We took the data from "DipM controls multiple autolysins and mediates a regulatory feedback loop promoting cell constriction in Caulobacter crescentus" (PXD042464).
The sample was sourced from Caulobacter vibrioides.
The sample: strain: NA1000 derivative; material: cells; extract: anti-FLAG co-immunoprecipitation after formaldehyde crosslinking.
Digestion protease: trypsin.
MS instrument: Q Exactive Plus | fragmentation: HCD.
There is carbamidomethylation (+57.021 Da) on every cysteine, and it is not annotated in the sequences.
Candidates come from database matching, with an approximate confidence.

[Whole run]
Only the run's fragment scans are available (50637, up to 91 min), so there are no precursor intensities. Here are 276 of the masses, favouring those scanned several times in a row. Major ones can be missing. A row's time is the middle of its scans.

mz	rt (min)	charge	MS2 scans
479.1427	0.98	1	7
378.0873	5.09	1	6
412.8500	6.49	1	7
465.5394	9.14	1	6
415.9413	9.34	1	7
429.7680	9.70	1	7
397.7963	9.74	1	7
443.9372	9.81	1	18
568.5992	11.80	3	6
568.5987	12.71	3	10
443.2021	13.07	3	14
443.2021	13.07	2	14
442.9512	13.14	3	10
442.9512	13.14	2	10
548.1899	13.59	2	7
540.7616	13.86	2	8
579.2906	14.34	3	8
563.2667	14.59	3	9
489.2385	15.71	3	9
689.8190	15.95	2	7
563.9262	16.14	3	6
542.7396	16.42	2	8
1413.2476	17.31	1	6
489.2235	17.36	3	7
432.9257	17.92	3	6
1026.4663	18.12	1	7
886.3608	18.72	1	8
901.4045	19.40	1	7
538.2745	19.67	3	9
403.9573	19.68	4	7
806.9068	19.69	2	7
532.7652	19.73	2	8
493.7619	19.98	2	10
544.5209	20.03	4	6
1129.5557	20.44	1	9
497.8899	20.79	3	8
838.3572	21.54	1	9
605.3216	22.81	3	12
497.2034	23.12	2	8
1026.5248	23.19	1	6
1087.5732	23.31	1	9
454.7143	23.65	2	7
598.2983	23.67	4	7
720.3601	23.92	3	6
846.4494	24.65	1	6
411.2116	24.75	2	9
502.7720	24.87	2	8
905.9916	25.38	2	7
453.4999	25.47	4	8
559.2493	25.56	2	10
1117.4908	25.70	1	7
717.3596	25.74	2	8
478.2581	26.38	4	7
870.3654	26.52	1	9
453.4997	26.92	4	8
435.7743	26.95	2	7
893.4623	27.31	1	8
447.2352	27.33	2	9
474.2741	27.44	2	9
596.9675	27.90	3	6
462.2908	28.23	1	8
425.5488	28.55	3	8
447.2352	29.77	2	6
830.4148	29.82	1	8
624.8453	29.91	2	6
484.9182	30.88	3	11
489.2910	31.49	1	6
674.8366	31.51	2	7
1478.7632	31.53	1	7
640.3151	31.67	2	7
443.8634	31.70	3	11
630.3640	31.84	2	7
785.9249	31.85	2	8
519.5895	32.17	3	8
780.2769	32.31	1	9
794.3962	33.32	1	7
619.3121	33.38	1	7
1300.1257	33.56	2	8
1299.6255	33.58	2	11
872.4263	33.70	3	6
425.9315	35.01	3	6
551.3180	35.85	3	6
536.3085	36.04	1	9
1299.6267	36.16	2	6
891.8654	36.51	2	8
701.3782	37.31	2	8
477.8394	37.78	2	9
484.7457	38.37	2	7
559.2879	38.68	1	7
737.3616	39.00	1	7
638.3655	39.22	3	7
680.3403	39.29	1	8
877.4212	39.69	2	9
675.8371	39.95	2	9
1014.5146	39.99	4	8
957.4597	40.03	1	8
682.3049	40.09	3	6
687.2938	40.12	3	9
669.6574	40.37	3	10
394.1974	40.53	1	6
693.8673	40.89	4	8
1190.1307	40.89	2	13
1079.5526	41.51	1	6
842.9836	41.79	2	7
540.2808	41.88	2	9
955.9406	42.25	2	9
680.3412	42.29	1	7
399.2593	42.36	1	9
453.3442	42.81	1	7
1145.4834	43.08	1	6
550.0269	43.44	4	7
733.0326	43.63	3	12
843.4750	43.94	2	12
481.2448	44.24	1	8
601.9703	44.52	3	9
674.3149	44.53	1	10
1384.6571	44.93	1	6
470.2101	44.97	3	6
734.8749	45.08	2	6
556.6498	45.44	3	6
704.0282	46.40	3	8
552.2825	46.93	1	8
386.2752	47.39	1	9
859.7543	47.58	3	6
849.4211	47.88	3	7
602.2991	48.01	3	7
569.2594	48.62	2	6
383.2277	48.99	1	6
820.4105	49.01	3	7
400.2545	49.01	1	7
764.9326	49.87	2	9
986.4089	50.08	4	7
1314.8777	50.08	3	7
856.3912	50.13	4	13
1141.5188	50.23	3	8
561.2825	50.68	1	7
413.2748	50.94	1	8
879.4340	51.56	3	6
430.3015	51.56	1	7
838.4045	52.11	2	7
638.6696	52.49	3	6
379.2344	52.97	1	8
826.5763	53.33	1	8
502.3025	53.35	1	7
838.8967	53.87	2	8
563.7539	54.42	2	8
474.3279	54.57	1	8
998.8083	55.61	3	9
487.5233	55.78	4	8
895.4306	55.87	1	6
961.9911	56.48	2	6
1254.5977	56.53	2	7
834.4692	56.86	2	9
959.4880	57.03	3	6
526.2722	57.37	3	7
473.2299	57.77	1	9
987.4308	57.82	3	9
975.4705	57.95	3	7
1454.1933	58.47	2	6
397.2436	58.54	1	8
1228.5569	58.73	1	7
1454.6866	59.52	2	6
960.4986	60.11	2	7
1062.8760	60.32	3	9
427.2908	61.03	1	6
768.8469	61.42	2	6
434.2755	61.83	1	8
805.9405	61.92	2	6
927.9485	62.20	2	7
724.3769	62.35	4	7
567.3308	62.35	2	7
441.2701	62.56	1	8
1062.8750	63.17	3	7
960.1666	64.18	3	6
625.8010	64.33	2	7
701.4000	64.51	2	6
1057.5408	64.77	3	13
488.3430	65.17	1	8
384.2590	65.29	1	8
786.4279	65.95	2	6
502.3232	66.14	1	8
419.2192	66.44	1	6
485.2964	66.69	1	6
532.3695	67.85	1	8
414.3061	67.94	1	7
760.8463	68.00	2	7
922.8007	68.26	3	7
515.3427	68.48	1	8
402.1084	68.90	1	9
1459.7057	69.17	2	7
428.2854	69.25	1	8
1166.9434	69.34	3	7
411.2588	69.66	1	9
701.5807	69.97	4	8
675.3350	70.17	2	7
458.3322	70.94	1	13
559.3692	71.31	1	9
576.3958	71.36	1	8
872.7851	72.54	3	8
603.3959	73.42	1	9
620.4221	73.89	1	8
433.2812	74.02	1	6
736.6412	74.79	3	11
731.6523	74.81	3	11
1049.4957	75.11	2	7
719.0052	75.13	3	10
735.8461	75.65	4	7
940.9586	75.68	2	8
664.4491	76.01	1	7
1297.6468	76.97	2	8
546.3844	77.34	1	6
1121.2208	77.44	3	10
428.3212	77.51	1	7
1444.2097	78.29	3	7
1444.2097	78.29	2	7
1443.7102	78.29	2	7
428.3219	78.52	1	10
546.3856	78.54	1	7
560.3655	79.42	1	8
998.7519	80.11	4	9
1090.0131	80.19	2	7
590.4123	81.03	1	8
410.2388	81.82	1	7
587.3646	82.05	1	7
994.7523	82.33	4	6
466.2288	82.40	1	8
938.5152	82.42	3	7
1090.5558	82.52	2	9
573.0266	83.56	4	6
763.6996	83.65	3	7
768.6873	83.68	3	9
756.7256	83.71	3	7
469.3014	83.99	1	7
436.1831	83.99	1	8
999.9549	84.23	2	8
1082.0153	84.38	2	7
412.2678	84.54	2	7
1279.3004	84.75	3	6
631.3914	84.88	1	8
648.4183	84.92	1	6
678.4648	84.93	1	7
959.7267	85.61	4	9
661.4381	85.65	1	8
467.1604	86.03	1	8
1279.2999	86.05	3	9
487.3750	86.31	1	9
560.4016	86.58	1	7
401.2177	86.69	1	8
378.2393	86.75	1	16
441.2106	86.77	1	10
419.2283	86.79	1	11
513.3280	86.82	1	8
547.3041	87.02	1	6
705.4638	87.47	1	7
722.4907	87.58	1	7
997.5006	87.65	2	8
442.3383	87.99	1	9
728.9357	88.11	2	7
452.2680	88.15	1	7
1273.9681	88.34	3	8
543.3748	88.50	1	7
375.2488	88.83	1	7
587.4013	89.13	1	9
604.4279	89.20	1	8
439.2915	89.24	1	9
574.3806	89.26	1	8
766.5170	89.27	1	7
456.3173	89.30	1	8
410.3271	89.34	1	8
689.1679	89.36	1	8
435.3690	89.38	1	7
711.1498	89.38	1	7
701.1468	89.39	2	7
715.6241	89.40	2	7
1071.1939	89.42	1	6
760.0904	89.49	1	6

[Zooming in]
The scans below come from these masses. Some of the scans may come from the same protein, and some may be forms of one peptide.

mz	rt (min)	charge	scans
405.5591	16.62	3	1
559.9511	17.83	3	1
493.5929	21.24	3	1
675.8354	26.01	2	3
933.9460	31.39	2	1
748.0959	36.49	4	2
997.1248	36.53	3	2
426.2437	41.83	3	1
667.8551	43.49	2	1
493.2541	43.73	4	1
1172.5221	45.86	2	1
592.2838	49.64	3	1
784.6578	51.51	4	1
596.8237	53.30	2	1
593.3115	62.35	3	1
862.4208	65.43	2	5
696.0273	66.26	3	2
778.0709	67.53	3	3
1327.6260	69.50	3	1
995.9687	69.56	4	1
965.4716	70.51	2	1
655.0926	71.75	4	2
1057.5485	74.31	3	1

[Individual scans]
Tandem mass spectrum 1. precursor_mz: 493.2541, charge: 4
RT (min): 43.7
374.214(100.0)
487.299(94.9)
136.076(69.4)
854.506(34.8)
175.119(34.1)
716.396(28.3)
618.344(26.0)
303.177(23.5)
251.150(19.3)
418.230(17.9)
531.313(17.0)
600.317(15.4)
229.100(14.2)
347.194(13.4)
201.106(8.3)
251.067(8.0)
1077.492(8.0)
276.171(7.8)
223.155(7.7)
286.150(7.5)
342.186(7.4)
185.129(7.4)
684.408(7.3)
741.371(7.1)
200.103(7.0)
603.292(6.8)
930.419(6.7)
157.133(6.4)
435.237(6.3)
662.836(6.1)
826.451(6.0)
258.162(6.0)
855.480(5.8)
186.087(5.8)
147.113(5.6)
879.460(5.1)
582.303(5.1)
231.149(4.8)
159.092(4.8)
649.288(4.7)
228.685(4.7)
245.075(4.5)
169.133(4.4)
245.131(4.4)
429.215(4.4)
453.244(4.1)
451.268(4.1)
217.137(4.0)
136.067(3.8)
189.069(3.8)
Fragment annotation:
ion	m/z
y1	175.119
y2	303.177
y3	374.214
y4	487.299
y5	618.344
b2	276.171
b10 2+	603.292
y2-NH3	286.150
b2-H2O	258.162
b5-NH3	600.317
internal LA-CO	157.133
internal LA	185.129
internal AQ	200.103
internal PM-CO	201.106
internal PM	229.100
internal DE	245.075
internal FP	245.131
internal PML	342.186
internal PMLS	429.215
Best match: KFPMLSKDEEFMLAQR, strong

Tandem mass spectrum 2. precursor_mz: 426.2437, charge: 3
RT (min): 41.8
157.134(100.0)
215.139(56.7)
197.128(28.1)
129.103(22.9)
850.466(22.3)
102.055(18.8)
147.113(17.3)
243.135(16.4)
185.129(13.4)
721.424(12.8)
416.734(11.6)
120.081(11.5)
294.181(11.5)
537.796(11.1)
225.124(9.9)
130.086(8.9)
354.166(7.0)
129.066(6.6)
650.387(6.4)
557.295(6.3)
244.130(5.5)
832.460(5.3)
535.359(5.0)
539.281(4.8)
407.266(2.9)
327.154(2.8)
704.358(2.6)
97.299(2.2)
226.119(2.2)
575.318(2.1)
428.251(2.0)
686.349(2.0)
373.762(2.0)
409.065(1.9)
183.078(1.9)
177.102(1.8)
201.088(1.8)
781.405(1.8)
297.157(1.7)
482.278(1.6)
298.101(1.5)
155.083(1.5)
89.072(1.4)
Fragment annotation:
ion	m/z
y1	147.113
y2	294.181
y3	407.266
y4	535.359
y5	650.387
y6	721.424
y7	850.466
y8 2+	482.278
b2	185.129
y1-H2O	129.103
y1-NH3	130.086
y7-H2O	832.460
y7-H2O 2+	416.734
y9-H2O 2+	537.796
b10-NH3 2+	557.295
a2	157.134
internal EA-H2O	183.078
internal EA	201.088
internal IE-CO	215.139
internal IE-H2O	225.124
internal IE	243.135
internal DK	244.130
internal ADKL	428.251
imm. E	102.055
imm. F	120.081
Best match: AIEIEADKLFK, very strong

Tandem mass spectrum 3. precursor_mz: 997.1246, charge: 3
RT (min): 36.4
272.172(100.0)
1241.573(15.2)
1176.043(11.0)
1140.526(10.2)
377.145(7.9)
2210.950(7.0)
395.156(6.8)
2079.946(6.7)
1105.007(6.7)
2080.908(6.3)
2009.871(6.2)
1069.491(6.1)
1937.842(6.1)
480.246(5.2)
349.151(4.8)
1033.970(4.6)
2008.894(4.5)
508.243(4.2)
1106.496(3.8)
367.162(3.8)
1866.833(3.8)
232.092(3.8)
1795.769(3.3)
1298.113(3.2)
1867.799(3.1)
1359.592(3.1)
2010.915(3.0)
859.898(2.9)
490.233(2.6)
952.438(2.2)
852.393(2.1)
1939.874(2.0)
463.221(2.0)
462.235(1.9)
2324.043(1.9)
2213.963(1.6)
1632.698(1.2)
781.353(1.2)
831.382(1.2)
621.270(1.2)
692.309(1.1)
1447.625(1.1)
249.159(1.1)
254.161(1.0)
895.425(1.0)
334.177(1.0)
Fragment annotation:
ion	m/z
y2	272.172
y19 2+	1069.491
y20 2+	1105.007
b8	781.353
b9	852.393
y2-H2O	254.161
Best match: (-17.03)-QDVAMPVGAPM(+15.99)CDYQALISAPGVTMDPR, very weak; else (-17.03)-QDVAMPVGAPMCDYQALISAPGVTM(+15.99)DPR, very weak

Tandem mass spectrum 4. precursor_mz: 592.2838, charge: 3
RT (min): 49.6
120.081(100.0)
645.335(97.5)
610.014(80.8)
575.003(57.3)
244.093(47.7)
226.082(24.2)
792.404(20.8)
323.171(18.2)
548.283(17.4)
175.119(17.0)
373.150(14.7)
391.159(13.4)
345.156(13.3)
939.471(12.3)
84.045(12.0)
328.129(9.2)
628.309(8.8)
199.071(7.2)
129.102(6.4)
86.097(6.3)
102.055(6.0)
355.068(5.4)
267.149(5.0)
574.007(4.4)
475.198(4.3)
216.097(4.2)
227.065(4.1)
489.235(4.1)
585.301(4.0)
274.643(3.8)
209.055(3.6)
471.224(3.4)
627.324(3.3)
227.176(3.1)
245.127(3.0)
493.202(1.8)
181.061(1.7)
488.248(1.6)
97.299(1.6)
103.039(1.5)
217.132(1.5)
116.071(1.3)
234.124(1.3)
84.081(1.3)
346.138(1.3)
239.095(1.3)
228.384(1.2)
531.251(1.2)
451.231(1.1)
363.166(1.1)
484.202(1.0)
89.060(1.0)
Fragment annotation:
ion	m/z
y5	627.324
b4	548.283
b5	645.335
y1-H2O	129.102
b2-H2O	245.127
imm. Q-NH3	84.045
imm. K-NH3	84.081
imm. L/I	86.097
Best match: YVVWPGQACSYM(+15.99)IGK, weak
Another precursor seems to contribute: ENFFPPFER (2+, m/z 591.78): y1 175.119, b2 244.093, b3 391.159, y3 451.231, y6 792.404, y7 939.471

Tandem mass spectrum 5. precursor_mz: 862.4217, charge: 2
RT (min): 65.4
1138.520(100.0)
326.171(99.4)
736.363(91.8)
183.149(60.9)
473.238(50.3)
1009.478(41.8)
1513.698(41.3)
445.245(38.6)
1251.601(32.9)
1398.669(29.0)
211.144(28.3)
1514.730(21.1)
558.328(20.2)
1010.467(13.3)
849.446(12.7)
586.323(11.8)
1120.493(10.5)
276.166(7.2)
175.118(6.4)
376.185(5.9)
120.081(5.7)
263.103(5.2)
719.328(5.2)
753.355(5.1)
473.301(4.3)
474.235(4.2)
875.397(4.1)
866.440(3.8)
Fragment annotation: nothing assigned
Best match: no reliable match

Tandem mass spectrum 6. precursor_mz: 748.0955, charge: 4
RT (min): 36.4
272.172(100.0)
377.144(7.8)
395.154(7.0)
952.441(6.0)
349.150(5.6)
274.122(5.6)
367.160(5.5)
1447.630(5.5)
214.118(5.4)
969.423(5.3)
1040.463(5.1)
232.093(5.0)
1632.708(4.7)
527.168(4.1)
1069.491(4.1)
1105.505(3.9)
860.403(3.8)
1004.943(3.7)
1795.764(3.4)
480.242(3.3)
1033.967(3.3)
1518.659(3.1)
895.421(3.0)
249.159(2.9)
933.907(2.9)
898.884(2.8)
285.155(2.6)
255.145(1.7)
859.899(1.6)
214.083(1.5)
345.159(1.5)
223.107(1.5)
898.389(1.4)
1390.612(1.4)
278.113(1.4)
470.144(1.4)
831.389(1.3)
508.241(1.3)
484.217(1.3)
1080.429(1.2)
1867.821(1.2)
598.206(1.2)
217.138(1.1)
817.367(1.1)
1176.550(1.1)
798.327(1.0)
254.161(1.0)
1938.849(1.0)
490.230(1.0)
Fragment annotation:
ion	m/z
y2	272.172
y9 2+	480.242
y19 2+	1069.491
y2-H2O	254.161
y2-NH3	255.145
Best match: (-17.03)-QDVAMPVGAPMCDYQALISAPGVTM(+15.99)DPR, weak; else (-17.03)-QDVAMPVGAPM(+15.99)CDYQALISAPGVTMDPR, very weak

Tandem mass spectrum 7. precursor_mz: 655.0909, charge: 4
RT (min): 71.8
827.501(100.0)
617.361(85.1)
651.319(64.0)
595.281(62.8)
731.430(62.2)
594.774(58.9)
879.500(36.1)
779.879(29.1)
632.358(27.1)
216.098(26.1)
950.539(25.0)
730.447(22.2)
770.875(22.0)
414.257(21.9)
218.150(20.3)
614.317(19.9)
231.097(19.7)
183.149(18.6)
Fragment annotation:
ion	m/z
y5	617.361
y6	730.447
y7	827.501
y7 2+	414.257
b10 2+	594.774
b11 2+	651.319
b14 2+	779.879
b14-H2O 2+	770.875
b10 2+ isotope	595.281
Best match: FDIREFHDAGLLSGMTPLTVLER, strong

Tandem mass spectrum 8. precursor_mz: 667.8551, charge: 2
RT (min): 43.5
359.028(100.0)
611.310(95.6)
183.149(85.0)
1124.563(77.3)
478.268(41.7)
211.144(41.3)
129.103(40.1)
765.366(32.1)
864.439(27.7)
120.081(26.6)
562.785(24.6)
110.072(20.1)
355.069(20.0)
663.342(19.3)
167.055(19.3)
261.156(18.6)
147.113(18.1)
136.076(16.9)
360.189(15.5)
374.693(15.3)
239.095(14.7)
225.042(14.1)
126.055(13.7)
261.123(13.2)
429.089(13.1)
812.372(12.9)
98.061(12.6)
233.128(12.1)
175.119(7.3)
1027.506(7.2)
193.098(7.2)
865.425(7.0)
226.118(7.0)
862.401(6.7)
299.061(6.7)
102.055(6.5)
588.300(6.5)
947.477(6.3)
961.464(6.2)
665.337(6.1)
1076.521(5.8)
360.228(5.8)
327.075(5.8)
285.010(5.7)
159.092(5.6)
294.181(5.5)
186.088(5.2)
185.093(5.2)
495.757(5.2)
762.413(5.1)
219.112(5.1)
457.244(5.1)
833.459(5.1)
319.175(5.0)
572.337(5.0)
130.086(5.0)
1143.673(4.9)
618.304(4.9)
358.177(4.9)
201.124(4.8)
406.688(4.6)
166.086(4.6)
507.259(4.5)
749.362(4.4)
Fragment annotation:
ion	m/z
y1	147.113
y2	261.156
y3	360.228
y5	618.304
y7	864.439
y8	1027.506
y9	1124.563
y9 2+	562.785
y10 2+	611.310
b2	211.144
y1-H2O	129.103
y1-NH3	130.086
a2	183.149
internal PY-CO	233.128
internal PY	261.123
internal PPY	358.177
internal PYV	360.189
internal PPYV	457.244
internal PYVF	507.259
imm. E	102.055
imm. F	120.081
imm. Y	136.076
Best match: LPPYVFEEVNK, very strong

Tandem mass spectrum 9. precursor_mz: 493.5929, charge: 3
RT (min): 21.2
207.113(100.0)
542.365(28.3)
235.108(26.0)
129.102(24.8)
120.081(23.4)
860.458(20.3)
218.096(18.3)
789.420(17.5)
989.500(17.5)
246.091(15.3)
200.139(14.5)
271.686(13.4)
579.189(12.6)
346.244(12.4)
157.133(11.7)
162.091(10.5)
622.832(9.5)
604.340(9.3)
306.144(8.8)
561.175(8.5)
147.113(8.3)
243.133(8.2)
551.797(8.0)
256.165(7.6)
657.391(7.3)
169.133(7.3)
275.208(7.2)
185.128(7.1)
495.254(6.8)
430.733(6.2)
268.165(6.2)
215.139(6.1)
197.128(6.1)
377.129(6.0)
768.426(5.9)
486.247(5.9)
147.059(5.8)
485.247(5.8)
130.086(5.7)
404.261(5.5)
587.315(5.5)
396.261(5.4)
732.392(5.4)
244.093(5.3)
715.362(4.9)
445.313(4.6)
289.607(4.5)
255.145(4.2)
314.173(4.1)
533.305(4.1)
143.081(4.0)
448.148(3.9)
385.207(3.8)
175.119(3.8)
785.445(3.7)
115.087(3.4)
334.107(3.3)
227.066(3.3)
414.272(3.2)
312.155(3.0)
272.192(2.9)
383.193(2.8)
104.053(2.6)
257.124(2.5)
Fragment annotation:
ion	m/z
y1	147.113
y3	404.261
y4	533.305
y5	604.340
y7	789.420
y8	860.458
y8 2+	430.733
y9	989.500
y9 2+	495.254
y10 2+	551.797
y11 2+	587.315
y12 2+	622.832
b2	235.108
b3	306.144
y1-H2O	129.102
y1-NH3	130.086
y9-H2O 2+	486.247
a2	207.113
internal AA-CO	115.087
internal AA	143.081
internal AI-CO	157.133
internal AI	185.128
internal IE-CO	215.139
internal IE	243.133
internal AAI	256.165
internal AGQ	257.124
internal AIE	314.173
internal AAIE	385.207
imm. F	120.081
Best match: SFAAIEAGQAETRK, very strong

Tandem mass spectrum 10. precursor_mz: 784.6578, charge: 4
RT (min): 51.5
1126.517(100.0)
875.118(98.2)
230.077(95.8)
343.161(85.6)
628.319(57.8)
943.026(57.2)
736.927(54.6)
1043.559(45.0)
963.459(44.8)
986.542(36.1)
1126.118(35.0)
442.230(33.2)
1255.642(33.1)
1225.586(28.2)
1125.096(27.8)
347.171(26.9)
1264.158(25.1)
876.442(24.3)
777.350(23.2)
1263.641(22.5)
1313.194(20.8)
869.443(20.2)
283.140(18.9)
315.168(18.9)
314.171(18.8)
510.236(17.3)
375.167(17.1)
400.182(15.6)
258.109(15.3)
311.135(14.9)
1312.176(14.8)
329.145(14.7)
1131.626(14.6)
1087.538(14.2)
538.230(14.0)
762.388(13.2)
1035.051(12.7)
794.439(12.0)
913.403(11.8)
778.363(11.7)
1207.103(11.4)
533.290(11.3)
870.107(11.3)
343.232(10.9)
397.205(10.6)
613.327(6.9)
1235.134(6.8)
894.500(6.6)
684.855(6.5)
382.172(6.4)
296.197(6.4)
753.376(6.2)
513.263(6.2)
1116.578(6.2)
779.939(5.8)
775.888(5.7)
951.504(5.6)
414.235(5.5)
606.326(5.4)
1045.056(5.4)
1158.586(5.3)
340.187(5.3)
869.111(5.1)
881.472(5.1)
Fragment annotation:
ion	m/z
y9	1131.626
y12 2+	736.927
y13 2+	794.439
y15 2+	894.500
y16 2+	943.026
y17 2+	986.542
y18 2+	1043.559
y19 2+	1125.096
y21 2+	1235.134
y22 2+	1263.641
y23 2+	1312.176
y23 3+	875.118
b3	314.171
b5	442.230
b6	513.263
y18-NH3 2+	1035.051
y19-NH3 2+	1116.578
a5	414.235
internal EAG	258.109
internal GAPG	283.140
internal EAGA	329.145
internal PGGY	375.167
internal PGGYY	538.230
Best match: AIEAGAPGGYYNSPSLDGKRPGIYWINLR, strong
Another precursor seems to contribute: DNLVYSVDEMVQR (2+, m/z 784.37): b2 230.077, b3 343.161, y4 533.290, y6 777.350, y8 963.459, y9 1126.517, y10 1225.586

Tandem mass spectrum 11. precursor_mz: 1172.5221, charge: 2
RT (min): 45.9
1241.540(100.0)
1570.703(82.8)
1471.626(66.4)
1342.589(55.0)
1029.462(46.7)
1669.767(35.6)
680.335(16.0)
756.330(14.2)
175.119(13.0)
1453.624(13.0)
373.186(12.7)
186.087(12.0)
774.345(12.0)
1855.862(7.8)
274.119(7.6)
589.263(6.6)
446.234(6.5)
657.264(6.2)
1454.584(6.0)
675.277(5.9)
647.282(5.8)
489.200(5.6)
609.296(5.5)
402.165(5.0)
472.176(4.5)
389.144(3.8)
Fragment annotation:
ion	m/z
y1	175.119
y4	446.234
y5	609.296
y6	680.335
y9	1029.462
y11	1241.540
y12	1342.589
y13	1471.626
y14	1570.703
y15	1669.767
y16	1855.862
b2	186.087
b4	402.165
b5	489.200
b6	675.277
b7	774.345
y13-H2O	1453.624
y13-NH3	1454.584
b6-H2O	657.264
b7-H2O	756.330
a6	647.282
internal SW	274.119
internal SWV	373.186
internal DSW	389.144
Best match: GQTDSWVVETPDGYEAYAAER, very strong

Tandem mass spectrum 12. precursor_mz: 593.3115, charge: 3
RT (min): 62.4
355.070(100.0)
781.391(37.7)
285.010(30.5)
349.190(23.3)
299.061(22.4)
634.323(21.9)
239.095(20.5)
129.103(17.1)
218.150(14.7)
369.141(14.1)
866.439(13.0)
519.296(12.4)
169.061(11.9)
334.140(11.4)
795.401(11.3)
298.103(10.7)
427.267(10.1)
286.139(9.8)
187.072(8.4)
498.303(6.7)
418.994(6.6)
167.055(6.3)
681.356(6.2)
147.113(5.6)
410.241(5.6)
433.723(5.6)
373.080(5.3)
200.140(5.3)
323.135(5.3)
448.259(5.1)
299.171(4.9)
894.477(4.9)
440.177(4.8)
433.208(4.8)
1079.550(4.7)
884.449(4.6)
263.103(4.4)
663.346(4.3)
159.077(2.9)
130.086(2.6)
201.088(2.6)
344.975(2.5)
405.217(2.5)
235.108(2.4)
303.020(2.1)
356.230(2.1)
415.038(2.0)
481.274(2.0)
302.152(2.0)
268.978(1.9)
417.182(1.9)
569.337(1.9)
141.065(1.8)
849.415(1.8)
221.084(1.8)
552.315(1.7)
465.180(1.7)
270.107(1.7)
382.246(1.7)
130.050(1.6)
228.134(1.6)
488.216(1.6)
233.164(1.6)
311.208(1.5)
Fragment annotation:
ion	m/z
y1	147.113
y2	218.150
y3	349.190
y4	448.259
y5	519.296
y6	634.323
y7	781.391
y8	894.477
y10	1079.550
b2	187.072
b9	884.449
y1-H2O	129.103
y1-NH3	130.086
y2-H2O	200.140
b2-H2O	169.061
b3-H2O	298.103
b4-H2O	369.141
b5-H2O	440.177
b7-H2O	681.356
b8-H2O	795.401
b9-H2O	866.439
b9-H2O 2+	433.723
a2	159.077
internal EA	201.088
internal LN	228.134
internal FD-CO	235.108
internal FD	263.103
internal DAV	286.139
internal LNA	299.171
internal AVM	302.152
internal FDA	334.140
internal KLN	356.230
internal DAVM	417.182
internal AKLN	427.267
internal FDAV	433.208
Best match: EGEAAKLNALFDAVMAK, very strong

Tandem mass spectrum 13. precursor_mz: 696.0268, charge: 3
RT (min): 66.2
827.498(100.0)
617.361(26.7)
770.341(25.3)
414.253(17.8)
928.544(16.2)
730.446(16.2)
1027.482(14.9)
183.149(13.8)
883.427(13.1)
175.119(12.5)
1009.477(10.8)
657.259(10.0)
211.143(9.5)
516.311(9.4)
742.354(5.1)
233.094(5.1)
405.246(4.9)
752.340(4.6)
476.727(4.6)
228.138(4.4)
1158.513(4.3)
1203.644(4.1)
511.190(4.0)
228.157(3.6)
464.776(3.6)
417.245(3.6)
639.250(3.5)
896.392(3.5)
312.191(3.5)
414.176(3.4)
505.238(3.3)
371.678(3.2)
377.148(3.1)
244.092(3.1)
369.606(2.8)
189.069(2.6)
Relative to scan 7, the neutral mass is about 531.28 Da lighter. Shared peaks include that scan's y5, y6, y7 and y7 2+.
Fragment annotation:
ion	m/z
y1	175.119
y3	417.245
y4	516.311
y5	617.361
y6	730.446
y7	827.498
y7 2+	414.253
y8	928.544
y8 2+	464.776
y11	1203.644
b3	414.176
b6	657.259
b7	770.341
b8	883.427
b10	1027.482
b11	1158.513
y7-H2O 2+	405.246
b4-H2O	511.190
b6-H2O	639.250
b7-H2O	752.340
b9-H2O 2+	476.727
b10-H2O	1009.477
b10-H2O 2+	505.238
a7	742.354
internal PL-CO	183.149
internal GM	189.069
internal PL	211.143
internal MT	233.094
internal DAG	244.092
internal TPL	312.191
internal SGMT	377.148
Best match: EFHDAGLLSGMTPLTVLER, very strong

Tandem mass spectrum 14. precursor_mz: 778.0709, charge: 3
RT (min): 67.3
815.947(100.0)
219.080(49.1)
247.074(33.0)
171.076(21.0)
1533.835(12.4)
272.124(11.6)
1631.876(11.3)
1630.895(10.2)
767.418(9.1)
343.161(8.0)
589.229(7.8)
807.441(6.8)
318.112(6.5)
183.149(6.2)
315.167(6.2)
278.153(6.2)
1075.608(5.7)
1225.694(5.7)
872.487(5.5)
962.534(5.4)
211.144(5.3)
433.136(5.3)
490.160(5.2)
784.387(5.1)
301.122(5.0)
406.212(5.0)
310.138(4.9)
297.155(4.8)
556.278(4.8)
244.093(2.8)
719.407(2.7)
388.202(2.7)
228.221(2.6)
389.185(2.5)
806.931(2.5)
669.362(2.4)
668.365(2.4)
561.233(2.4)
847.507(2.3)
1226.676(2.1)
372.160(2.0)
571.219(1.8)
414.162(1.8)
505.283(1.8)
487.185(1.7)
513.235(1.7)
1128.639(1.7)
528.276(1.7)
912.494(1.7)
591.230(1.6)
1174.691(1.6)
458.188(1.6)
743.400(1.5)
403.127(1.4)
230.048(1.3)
Fragment annotation:
ion	m/z
y2	278.153
y3	406.212
y4	505.283
y6	719.407
y7	847.507
y8	962.534
y10	1174.691
y13	1533.835
y13 2+	767.418
y14	1630.895
y14 2+	815.947
y15 2+	872.487
b2	247.074
b3	318.112
b4	433.136
b5	490.160
b6	589.229
y3-H2O	388.202
y3-NH3	389.185
y14-NH3 2+	807.441
b6-H2O	571.219
a2	219.080
a6	561.233
internal IP-CO	183.149
internal IP	211.144
internal ADG	244.093
internal DGV	272.124
internal PPD	310.138
internal ADGV	343.161
internal PPDFV	556.278
internal PPDFVI	669.362
Best match: DMADGVIPPDFVIDKTLVQMK, very strong

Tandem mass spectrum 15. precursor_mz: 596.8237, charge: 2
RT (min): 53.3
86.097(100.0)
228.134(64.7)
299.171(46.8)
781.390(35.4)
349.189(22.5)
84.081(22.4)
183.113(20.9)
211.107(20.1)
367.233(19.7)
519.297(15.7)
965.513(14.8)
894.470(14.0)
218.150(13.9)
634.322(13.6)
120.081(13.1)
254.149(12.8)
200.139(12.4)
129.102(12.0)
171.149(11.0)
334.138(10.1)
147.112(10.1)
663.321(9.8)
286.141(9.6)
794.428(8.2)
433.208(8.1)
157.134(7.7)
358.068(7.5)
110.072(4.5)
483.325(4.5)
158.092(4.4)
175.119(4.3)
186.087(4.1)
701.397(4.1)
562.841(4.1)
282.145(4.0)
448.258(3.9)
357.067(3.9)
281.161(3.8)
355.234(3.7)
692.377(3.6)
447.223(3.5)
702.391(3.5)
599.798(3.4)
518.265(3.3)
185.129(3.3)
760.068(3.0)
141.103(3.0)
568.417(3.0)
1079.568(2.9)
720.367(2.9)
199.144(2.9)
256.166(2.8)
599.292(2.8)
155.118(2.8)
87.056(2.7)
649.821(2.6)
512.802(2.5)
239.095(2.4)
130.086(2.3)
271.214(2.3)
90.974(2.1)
Compared with scan 12, the neutral mass is about 585.28 Da lighter. Recurring here: that scan's y1, y2, y3, y4, y5, y6, y7 and y8. Shifted by that mass: that scan's b9 to 299.171 (b3 here).
Fragment annotation:
ion	m/z
y1	147.112
y2	218.150
y3	349.189
y4	448.258
y5	519.297
y6	634.322
y7	781.390
y8	894.470
y9	965.513
b2	228.134
b3	299.171
y1-H2O	129.102
y1-NH3	130.086
b2-NH3	211.107
b3-H2O	281.161
b3-NH3	282.145
a2	200.139
internal AL-CO	157.134
internal NA-CO	158.092
internal AL	185.129
internal NA	186.087
internal DAV	286.141
internal FDA	334.138
internal FDAV	433.208
internal ALFD	447.223
imm. K-NH3	84.081
imm. L/I	86.097
imm. N	87.056
imm. F	120.081
Best match: LNALFDAVMAK, very strong

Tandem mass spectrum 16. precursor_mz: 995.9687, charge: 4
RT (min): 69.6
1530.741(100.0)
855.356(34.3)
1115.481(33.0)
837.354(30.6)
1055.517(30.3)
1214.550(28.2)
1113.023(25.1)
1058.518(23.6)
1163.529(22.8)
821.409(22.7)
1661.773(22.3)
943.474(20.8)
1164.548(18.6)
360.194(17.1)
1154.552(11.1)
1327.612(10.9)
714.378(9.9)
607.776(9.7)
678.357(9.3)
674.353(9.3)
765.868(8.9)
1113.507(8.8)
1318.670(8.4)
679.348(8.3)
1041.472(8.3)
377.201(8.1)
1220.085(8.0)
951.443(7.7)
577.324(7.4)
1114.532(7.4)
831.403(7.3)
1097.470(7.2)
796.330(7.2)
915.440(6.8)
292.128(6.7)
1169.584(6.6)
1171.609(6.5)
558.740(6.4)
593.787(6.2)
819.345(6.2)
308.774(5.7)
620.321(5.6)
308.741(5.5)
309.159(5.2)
Fragment annotation:
ion	m/z
y3	377.201
y5	577.324
y6	714.378
y8	943.474
y9	1058.518
y10	1171.609
y11	1318.670
y13	1530.741
y13 2+	765.868
y14	1661.773
y14 2+	831.403
y19 2+	1113.023
y20 2+	1163.529
y21 2+	1220.085
y30 3+	1114.532
b10	855.356
b12	1115.481
b13	1214.550
b14	1327.612
y9-NH3	1041.472
y10-NH3	1154.552
b10-H2O	837.354
b12-H2O	1097.470
internal YQ	292.128
internal PYV	360.194
Best match: FTYGGGGSGAPYVLSQLTGSYQQMPDFLDTQHSIETK, strong

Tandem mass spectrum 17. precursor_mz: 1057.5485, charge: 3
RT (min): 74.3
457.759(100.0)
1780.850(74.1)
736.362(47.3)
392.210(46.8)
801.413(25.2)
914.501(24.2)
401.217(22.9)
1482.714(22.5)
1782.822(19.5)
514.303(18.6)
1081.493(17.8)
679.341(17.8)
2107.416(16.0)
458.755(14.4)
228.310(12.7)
Fragment annotation:
ion	m/z
y12	1482.714
y15	1780.850
b8	801.413
b8 2+	401.217
b9	914.501
b9 2+	457.759
b10 2+	514.303
b8-H2O 2+	392.210
Best match: HSVPPPSVLILSYPSNPTAQWVDLDFYK, weak

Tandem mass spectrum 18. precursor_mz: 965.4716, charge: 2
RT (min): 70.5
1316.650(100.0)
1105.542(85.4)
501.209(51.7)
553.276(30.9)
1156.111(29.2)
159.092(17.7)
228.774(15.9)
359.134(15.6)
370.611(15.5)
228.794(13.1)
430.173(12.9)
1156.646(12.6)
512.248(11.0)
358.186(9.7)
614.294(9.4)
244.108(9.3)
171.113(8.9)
Fragment annotation:
ion	m/z
y10	1105.542
y10 2+	553.276
y12	1316.650
b5	501.209
b6	614.294
internal GW	244.108
internal GWD	359.134
internal AGWD	430.173
internal WDIP	512.248
imm. W	159.092
Best match: AAGWDIPNPPASMFAWAK, weak

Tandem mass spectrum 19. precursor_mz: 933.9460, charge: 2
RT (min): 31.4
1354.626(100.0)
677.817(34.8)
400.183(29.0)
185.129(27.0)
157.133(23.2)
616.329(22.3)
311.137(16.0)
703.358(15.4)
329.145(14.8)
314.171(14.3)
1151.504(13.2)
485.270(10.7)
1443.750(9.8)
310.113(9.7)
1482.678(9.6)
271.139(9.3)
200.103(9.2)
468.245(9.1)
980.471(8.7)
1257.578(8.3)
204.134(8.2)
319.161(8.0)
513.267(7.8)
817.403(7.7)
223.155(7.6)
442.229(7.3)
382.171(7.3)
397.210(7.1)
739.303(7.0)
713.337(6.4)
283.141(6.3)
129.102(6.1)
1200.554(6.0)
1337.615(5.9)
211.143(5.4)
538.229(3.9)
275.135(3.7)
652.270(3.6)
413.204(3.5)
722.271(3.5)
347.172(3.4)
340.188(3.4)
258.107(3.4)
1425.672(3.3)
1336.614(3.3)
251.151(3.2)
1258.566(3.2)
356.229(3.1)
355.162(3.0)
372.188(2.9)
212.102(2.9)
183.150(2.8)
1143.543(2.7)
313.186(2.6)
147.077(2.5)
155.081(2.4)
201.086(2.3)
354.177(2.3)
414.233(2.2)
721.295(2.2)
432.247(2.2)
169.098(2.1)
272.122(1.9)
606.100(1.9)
Against scan 10, this peptide measures about 1268.72 Da lighter. Shared peaks include that scan's b3, b5 and b6. Shifted by that mass, divided by the ion's charge: scan 10's y23 2+ to 677.817 (y13 2+ here).
Fragment annotation:
ion	m/z
y2	204.134
y3	319.161
y4	432.247
y6	616.329
y7	703.358
y8	817.403
y9	980.471
y10	1143.543
y11	1200.554
y12	1257.578
y13	1354.626
y13 2+	677.817
y14	1425.672
y14 2+	713.337
y15	1482.678
b2	185.129
b3	314.171
b5	442.229
b6	513.267
y1-H2O	129.102
y4-H2O	414.233
y13-H2O	1336.614
y13-NH3	1337.615
a2	157.133
a6	485.270
internal PG	155.081
internal AP	169.098
internal AGA	200.103
internal EA	201.086
internal PGG	212.102
internal EAG	258.107
internal SPS	272.122
internal GAPG	283.141
internal EAGA	329.145
internal PSLD	413.204
internal PGGYY	538.229
internal PGGYYN	652.270
Best match: AIEAGAPGGYYNSPSLDGK, very strong

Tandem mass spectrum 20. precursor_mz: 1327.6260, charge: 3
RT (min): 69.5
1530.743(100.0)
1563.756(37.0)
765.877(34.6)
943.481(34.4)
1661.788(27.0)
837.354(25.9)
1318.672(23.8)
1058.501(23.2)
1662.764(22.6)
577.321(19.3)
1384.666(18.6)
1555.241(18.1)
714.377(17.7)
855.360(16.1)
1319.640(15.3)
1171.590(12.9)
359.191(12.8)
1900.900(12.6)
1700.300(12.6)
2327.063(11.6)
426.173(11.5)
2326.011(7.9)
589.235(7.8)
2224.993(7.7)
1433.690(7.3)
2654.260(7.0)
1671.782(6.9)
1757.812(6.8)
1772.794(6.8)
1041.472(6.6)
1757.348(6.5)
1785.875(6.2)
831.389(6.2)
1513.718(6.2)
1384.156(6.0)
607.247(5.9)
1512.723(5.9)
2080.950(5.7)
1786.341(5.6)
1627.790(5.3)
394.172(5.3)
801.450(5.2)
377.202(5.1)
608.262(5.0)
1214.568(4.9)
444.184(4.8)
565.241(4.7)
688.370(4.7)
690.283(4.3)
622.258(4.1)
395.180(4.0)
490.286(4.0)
Same neutral mass as scan 16, in a different charge state and at about the same time. Shared peaks include scan 16's y8, y9, y10, y11, y13, y13 2+, y14 and y14 2+.
Fragment annotation:
ion	m/z
y3	377.202
y4	490.286
y5	577.321
y6	714.377
y8	943.481
y9	1058.501
y10	1171.590
y11	1318.672
y12	1433.690
y13	1530.743
y13 2+	765.877
y14	1661.788
y14 2+	831.389
y17	2080.950
y19	2224.993
y23	2654.260
y24 2+	1384.156
y27 2+	1563.756
y29 2+	1627.790
b10	855.360
b13	1214.568
b20	1900.900
y3-H2O	359.191
y9-NH3	1041.472
y13-H2O	1512.723
y13-NH3	1513.718
y15-NH3	1772.794
y27-NH3 2+	1555.241
y30-NH3 2+	1662.764
b3-H2O	394.172
b6-H2O	565.241
b7-H2O	622.258
b10-H2O	837.354
internal PYVLSQ	688.370
y24 2+ isotope	1384.666
Best match: FTYGGGGSGAPYVLSQLTGSYQQMPDFLDTQHSIETK, strong

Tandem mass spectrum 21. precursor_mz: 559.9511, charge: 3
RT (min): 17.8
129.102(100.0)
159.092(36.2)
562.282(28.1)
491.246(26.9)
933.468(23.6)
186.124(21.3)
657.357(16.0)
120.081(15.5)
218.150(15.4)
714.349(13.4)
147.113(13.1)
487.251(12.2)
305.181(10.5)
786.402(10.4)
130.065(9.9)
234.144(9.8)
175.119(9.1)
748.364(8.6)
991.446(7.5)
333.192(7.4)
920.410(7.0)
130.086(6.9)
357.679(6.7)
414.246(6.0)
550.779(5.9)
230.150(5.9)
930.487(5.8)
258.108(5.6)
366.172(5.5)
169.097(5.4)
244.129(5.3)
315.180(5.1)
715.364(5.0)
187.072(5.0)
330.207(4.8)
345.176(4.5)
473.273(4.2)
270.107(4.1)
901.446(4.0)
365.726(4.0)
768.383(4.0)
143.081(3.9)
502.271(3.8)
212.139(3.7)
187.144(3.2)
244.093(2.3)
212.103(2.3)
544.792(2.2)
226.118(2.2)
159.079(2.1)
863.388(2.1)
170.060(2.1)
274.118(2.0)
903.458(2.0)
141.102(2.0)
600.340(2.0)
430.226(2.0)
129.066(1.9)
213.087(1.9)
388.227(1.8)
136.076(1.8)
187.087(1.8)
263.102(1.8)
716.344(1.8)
Fragment annotation:
ion	m/z
y1	147.113
y2	234.144
y3	305.181
y5	491.246
y6	562.282
y7	748.364
y8	863.388
y9	920.410
y10	991.446
b2	230.150
b3	345.176
b4	473.273
b9	930.487
y1-H2O	129.102
y1-NH3	130.086
y7-NH3 2+	366.172
y14-NH3 2+	716.344
b2-H2O	212.139
b14-NH3 2+	714.349
internal AGD	244.093
internal AGE	258.108
imm. W	159.092
Best match: TKDKTIAGDWAGEASK, very strong
Another precursor seems to contribute: GKFEGLGPDAK (2+, m/z 559.80): b2 186.124, y2 218.150, b3 333.192, y4 430.226, y5 487.251, y7 657.357, y8 786.402, b9 901.446, y9 933.468

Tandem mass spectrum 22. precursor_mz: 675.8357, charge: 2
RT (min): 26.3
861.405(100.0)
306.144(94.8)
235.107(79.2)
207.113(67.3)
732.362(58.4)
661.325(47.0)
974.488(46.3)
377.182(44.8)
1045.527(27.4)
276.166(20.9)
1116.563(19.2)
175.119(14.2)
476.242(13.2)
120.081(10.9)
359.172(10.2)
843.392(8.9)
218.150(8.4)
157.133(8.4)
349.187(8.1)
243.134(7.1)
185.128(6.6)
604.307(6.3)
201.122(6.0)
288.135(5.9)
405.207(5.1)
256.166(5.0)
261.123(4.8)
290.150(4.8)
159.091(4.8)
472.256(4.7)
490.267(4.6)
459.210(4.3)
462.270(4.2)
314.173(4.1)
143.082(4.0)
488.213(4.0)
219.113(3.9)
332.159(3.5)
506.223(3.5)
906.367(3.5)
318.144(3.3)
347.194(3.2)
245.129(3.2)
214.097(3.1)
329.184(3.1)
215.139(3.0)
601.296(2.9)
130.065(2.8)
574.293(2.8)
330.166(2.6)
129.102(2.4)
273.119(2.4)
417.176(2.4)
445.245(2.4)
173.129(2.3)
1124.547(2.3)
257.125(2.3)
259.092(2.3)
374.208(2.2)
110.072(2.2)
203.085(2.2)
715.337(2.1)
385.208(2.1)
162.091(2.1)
Compared with scan 9, the neutral mass is about 128.10 Da lighter. The peaks in common include scan 9's b2 and b3. Moved by the same mass: that scan's y3 to 276.166 (y2 here), y4 to 405.207 (y3 here), y5 to 476.242 (y4 here), y7 to 661.325 (y6 here), y8 to 732.362 (y7 here).
Fragment annotation:
ion	m/z
y1	175.119
y2	276.166
y3	405.207
y4	476.242
y5	604.307
y6	661.325
y7	732.362
y8	861.405
y9	974.488
y10	1045.527
y11	1116.563
b2	235.107
b3	306.144
b4	377.182
b5	490.267
y7-NH3	715.337
y8-H2O	843.392
b3-H2O	288.135
b4-H2O	359.172
b5-H2O	472.256
b6-H2O	601.296
a2	207.113
a4	349.187
a5	462.270
internal AA	143.082
internal AI-CO	157.133
internal AI	185.128
internal IE-CO	215.139
internal FA	219.113
internal IE	243.134
internal AAI	256.166
internal AGQ	257.125
internal FAA	290.150
internal AIE	314.173
internal AAIE	385.208
imm. F	120.081
Best match: SFAAIEAGQAETR, very strong

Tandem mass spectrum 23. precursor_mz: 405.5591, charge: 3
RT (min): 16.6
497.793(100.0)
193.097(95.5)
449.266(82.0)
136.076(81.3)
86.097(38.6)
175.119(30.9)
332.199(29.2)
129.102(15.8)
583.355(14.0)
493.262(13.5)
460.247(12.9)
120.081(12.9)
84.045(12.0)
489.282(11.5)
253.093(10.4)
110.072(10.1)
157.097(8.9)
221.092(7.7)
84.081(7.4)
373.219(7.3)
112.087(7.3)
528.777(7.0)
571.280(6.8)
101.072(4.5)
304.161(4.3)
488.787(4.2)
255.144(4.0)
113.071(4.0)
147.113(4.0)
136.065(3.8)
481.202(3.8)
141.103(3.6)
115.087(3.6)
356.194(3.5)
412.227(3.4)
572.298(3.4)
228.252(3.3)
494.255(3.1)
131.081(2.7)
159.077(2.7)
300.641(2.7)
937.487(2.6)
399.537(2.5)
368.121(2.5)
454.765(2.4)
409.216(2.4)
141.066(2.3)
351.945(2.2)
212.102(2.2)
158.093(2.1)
Fragment annotation:
ion	m/z
y1	175.119
y3	373.219
y5	583.355
y8 2+	449.266
y9 2+	497.793
y9 3+	332.199
b2	221.092
y1-NH3	158.093
y3-NH3	356.194
y9-H2O 2+	488.787
y9-NH3 2+	489.282
a2	193.097
internal SA-CO	131.081
internal SA-H2O	141.066
internal SA	159.077
internal PSAR	412.227
imm. L/I	86.097
imm. R-NH3	112.087
imm. Y	136.076
Best match: GYPSARPIPTR, very strong

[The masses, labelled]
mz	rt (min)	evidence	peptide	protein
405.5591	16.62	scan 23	GYPSARPIPTR	thrB
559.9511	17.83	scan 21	TKDKTIAGDWAGEASK	Conserved hypothetical cytosolic protein (A0A0H3C6K4)
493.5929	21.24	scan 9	SFAAIEAGQAETRK	Conserved hypothetical cytosolic protein (A0A0H3C6K4)
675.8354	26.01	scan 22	SFAAIEAGQAETR	Conserved hypothetical cytosolic protein (A0A0H3C6K4)
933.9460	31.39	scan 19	AIEAGAPGGYYNSPSLDGK	Conserved hypothetical cytosolic protein (A0A0H3C6K4)
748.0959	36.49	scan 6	(-17.03)-QDVAMPVGAPMCDYQALISAPGVTM(+15.99)DPR (only a guess)	hfsK, if the peptide is right
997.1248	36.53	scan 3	(-17.03)-QDVAMPVGAPM(+15.99)CDYQALISAPGVTMDPR (only a guess)	hfsK, if the peptide is right
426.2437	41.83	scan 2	AIEIEADKLFK	Conserved hypothetical cytosolic protein (A0A0H3C6K4)
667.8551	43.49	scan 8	LPPYVFEEVNK	Aminotransferase (A0A0H3C7C8)
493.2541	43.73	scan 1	KFPMLSKDEEFMLAQR	rpoH
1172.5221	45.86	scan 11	GQTDSWVVETPDGYEAYAAER	hfsK
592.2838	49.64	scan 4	YVVWPGQACSYM(+15.99)IGK (uncertain)	Conserved hypothetical cytosolic protein (A0A0H3C6K4), if the peptide is right
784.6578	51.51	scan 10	AIEAGAPGGYYNSPSLDGKRPGIYWINLR	Conserved hypothetical cytosolic protein (A0A0H3C6K4)
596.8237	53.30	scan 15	LNALFDAVMAK	Conserved hypothetical cytosolic protein (A0A0H3C6K4)
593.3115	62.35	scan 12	EGEAAKLNALFDAVMAK	Conserved hypothetical cytosolic protein (A0A0H3C6K4)
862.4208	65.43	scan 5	unlabelled	-
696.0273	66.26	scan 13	EFHDAGLLSGMTPLTVLER	Conserved hypothetical cytosolic protein (A0A0H3C6K4)
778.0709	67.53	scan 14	DMADGVIPPDFVIDKTLVQMK	Conserved hypothetical cytosolic protein (A0A0H3C6K4)
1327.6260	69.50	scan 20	FTYGGGGSGAPYVLSQLTGSYQQMPDFLDTQHSIETK	Conserved hypothetical cytosolic protein (A0A0H3C6K4)
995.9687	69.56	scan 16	FTYGGGGSGAPYVLSQLTGSYQQMPDFLDTQHSIETK	Conserved hypothetical cytosolic protein (A0A0H3C6K4)
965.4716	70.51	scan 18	AAGWDIPNPPASMFAWAK (uncertain)	Aminotransferase (A0A0H3C7C8), if the peptide is right
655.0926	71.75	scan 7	FDIREFHDAGLLSGMTPLTVLER	Conserved hypothetical cytosolic protein (A0A0H3C6K4)
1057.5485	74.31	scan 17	HSVPPPSVLILSYPSNPTAQWVDLDFYK (uncertain)	Aminotransferase (A0A0H3C7C8), if the peptide is right

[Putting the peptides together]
- Scans 2, 7, 9, 10, 12, 13, 14, 15, 16, 19, 20, 21 and 22: 12 peptides of Conserved hypothetical cytosolic protein (CCNA_01139, A0A0H3C6K4). These scans cover residues 30-46, 76-89, 127-163, 190-210, 230-245, 312-322, 388-416 and 572-594 of its 607 residues. Scan 4 may belong here too.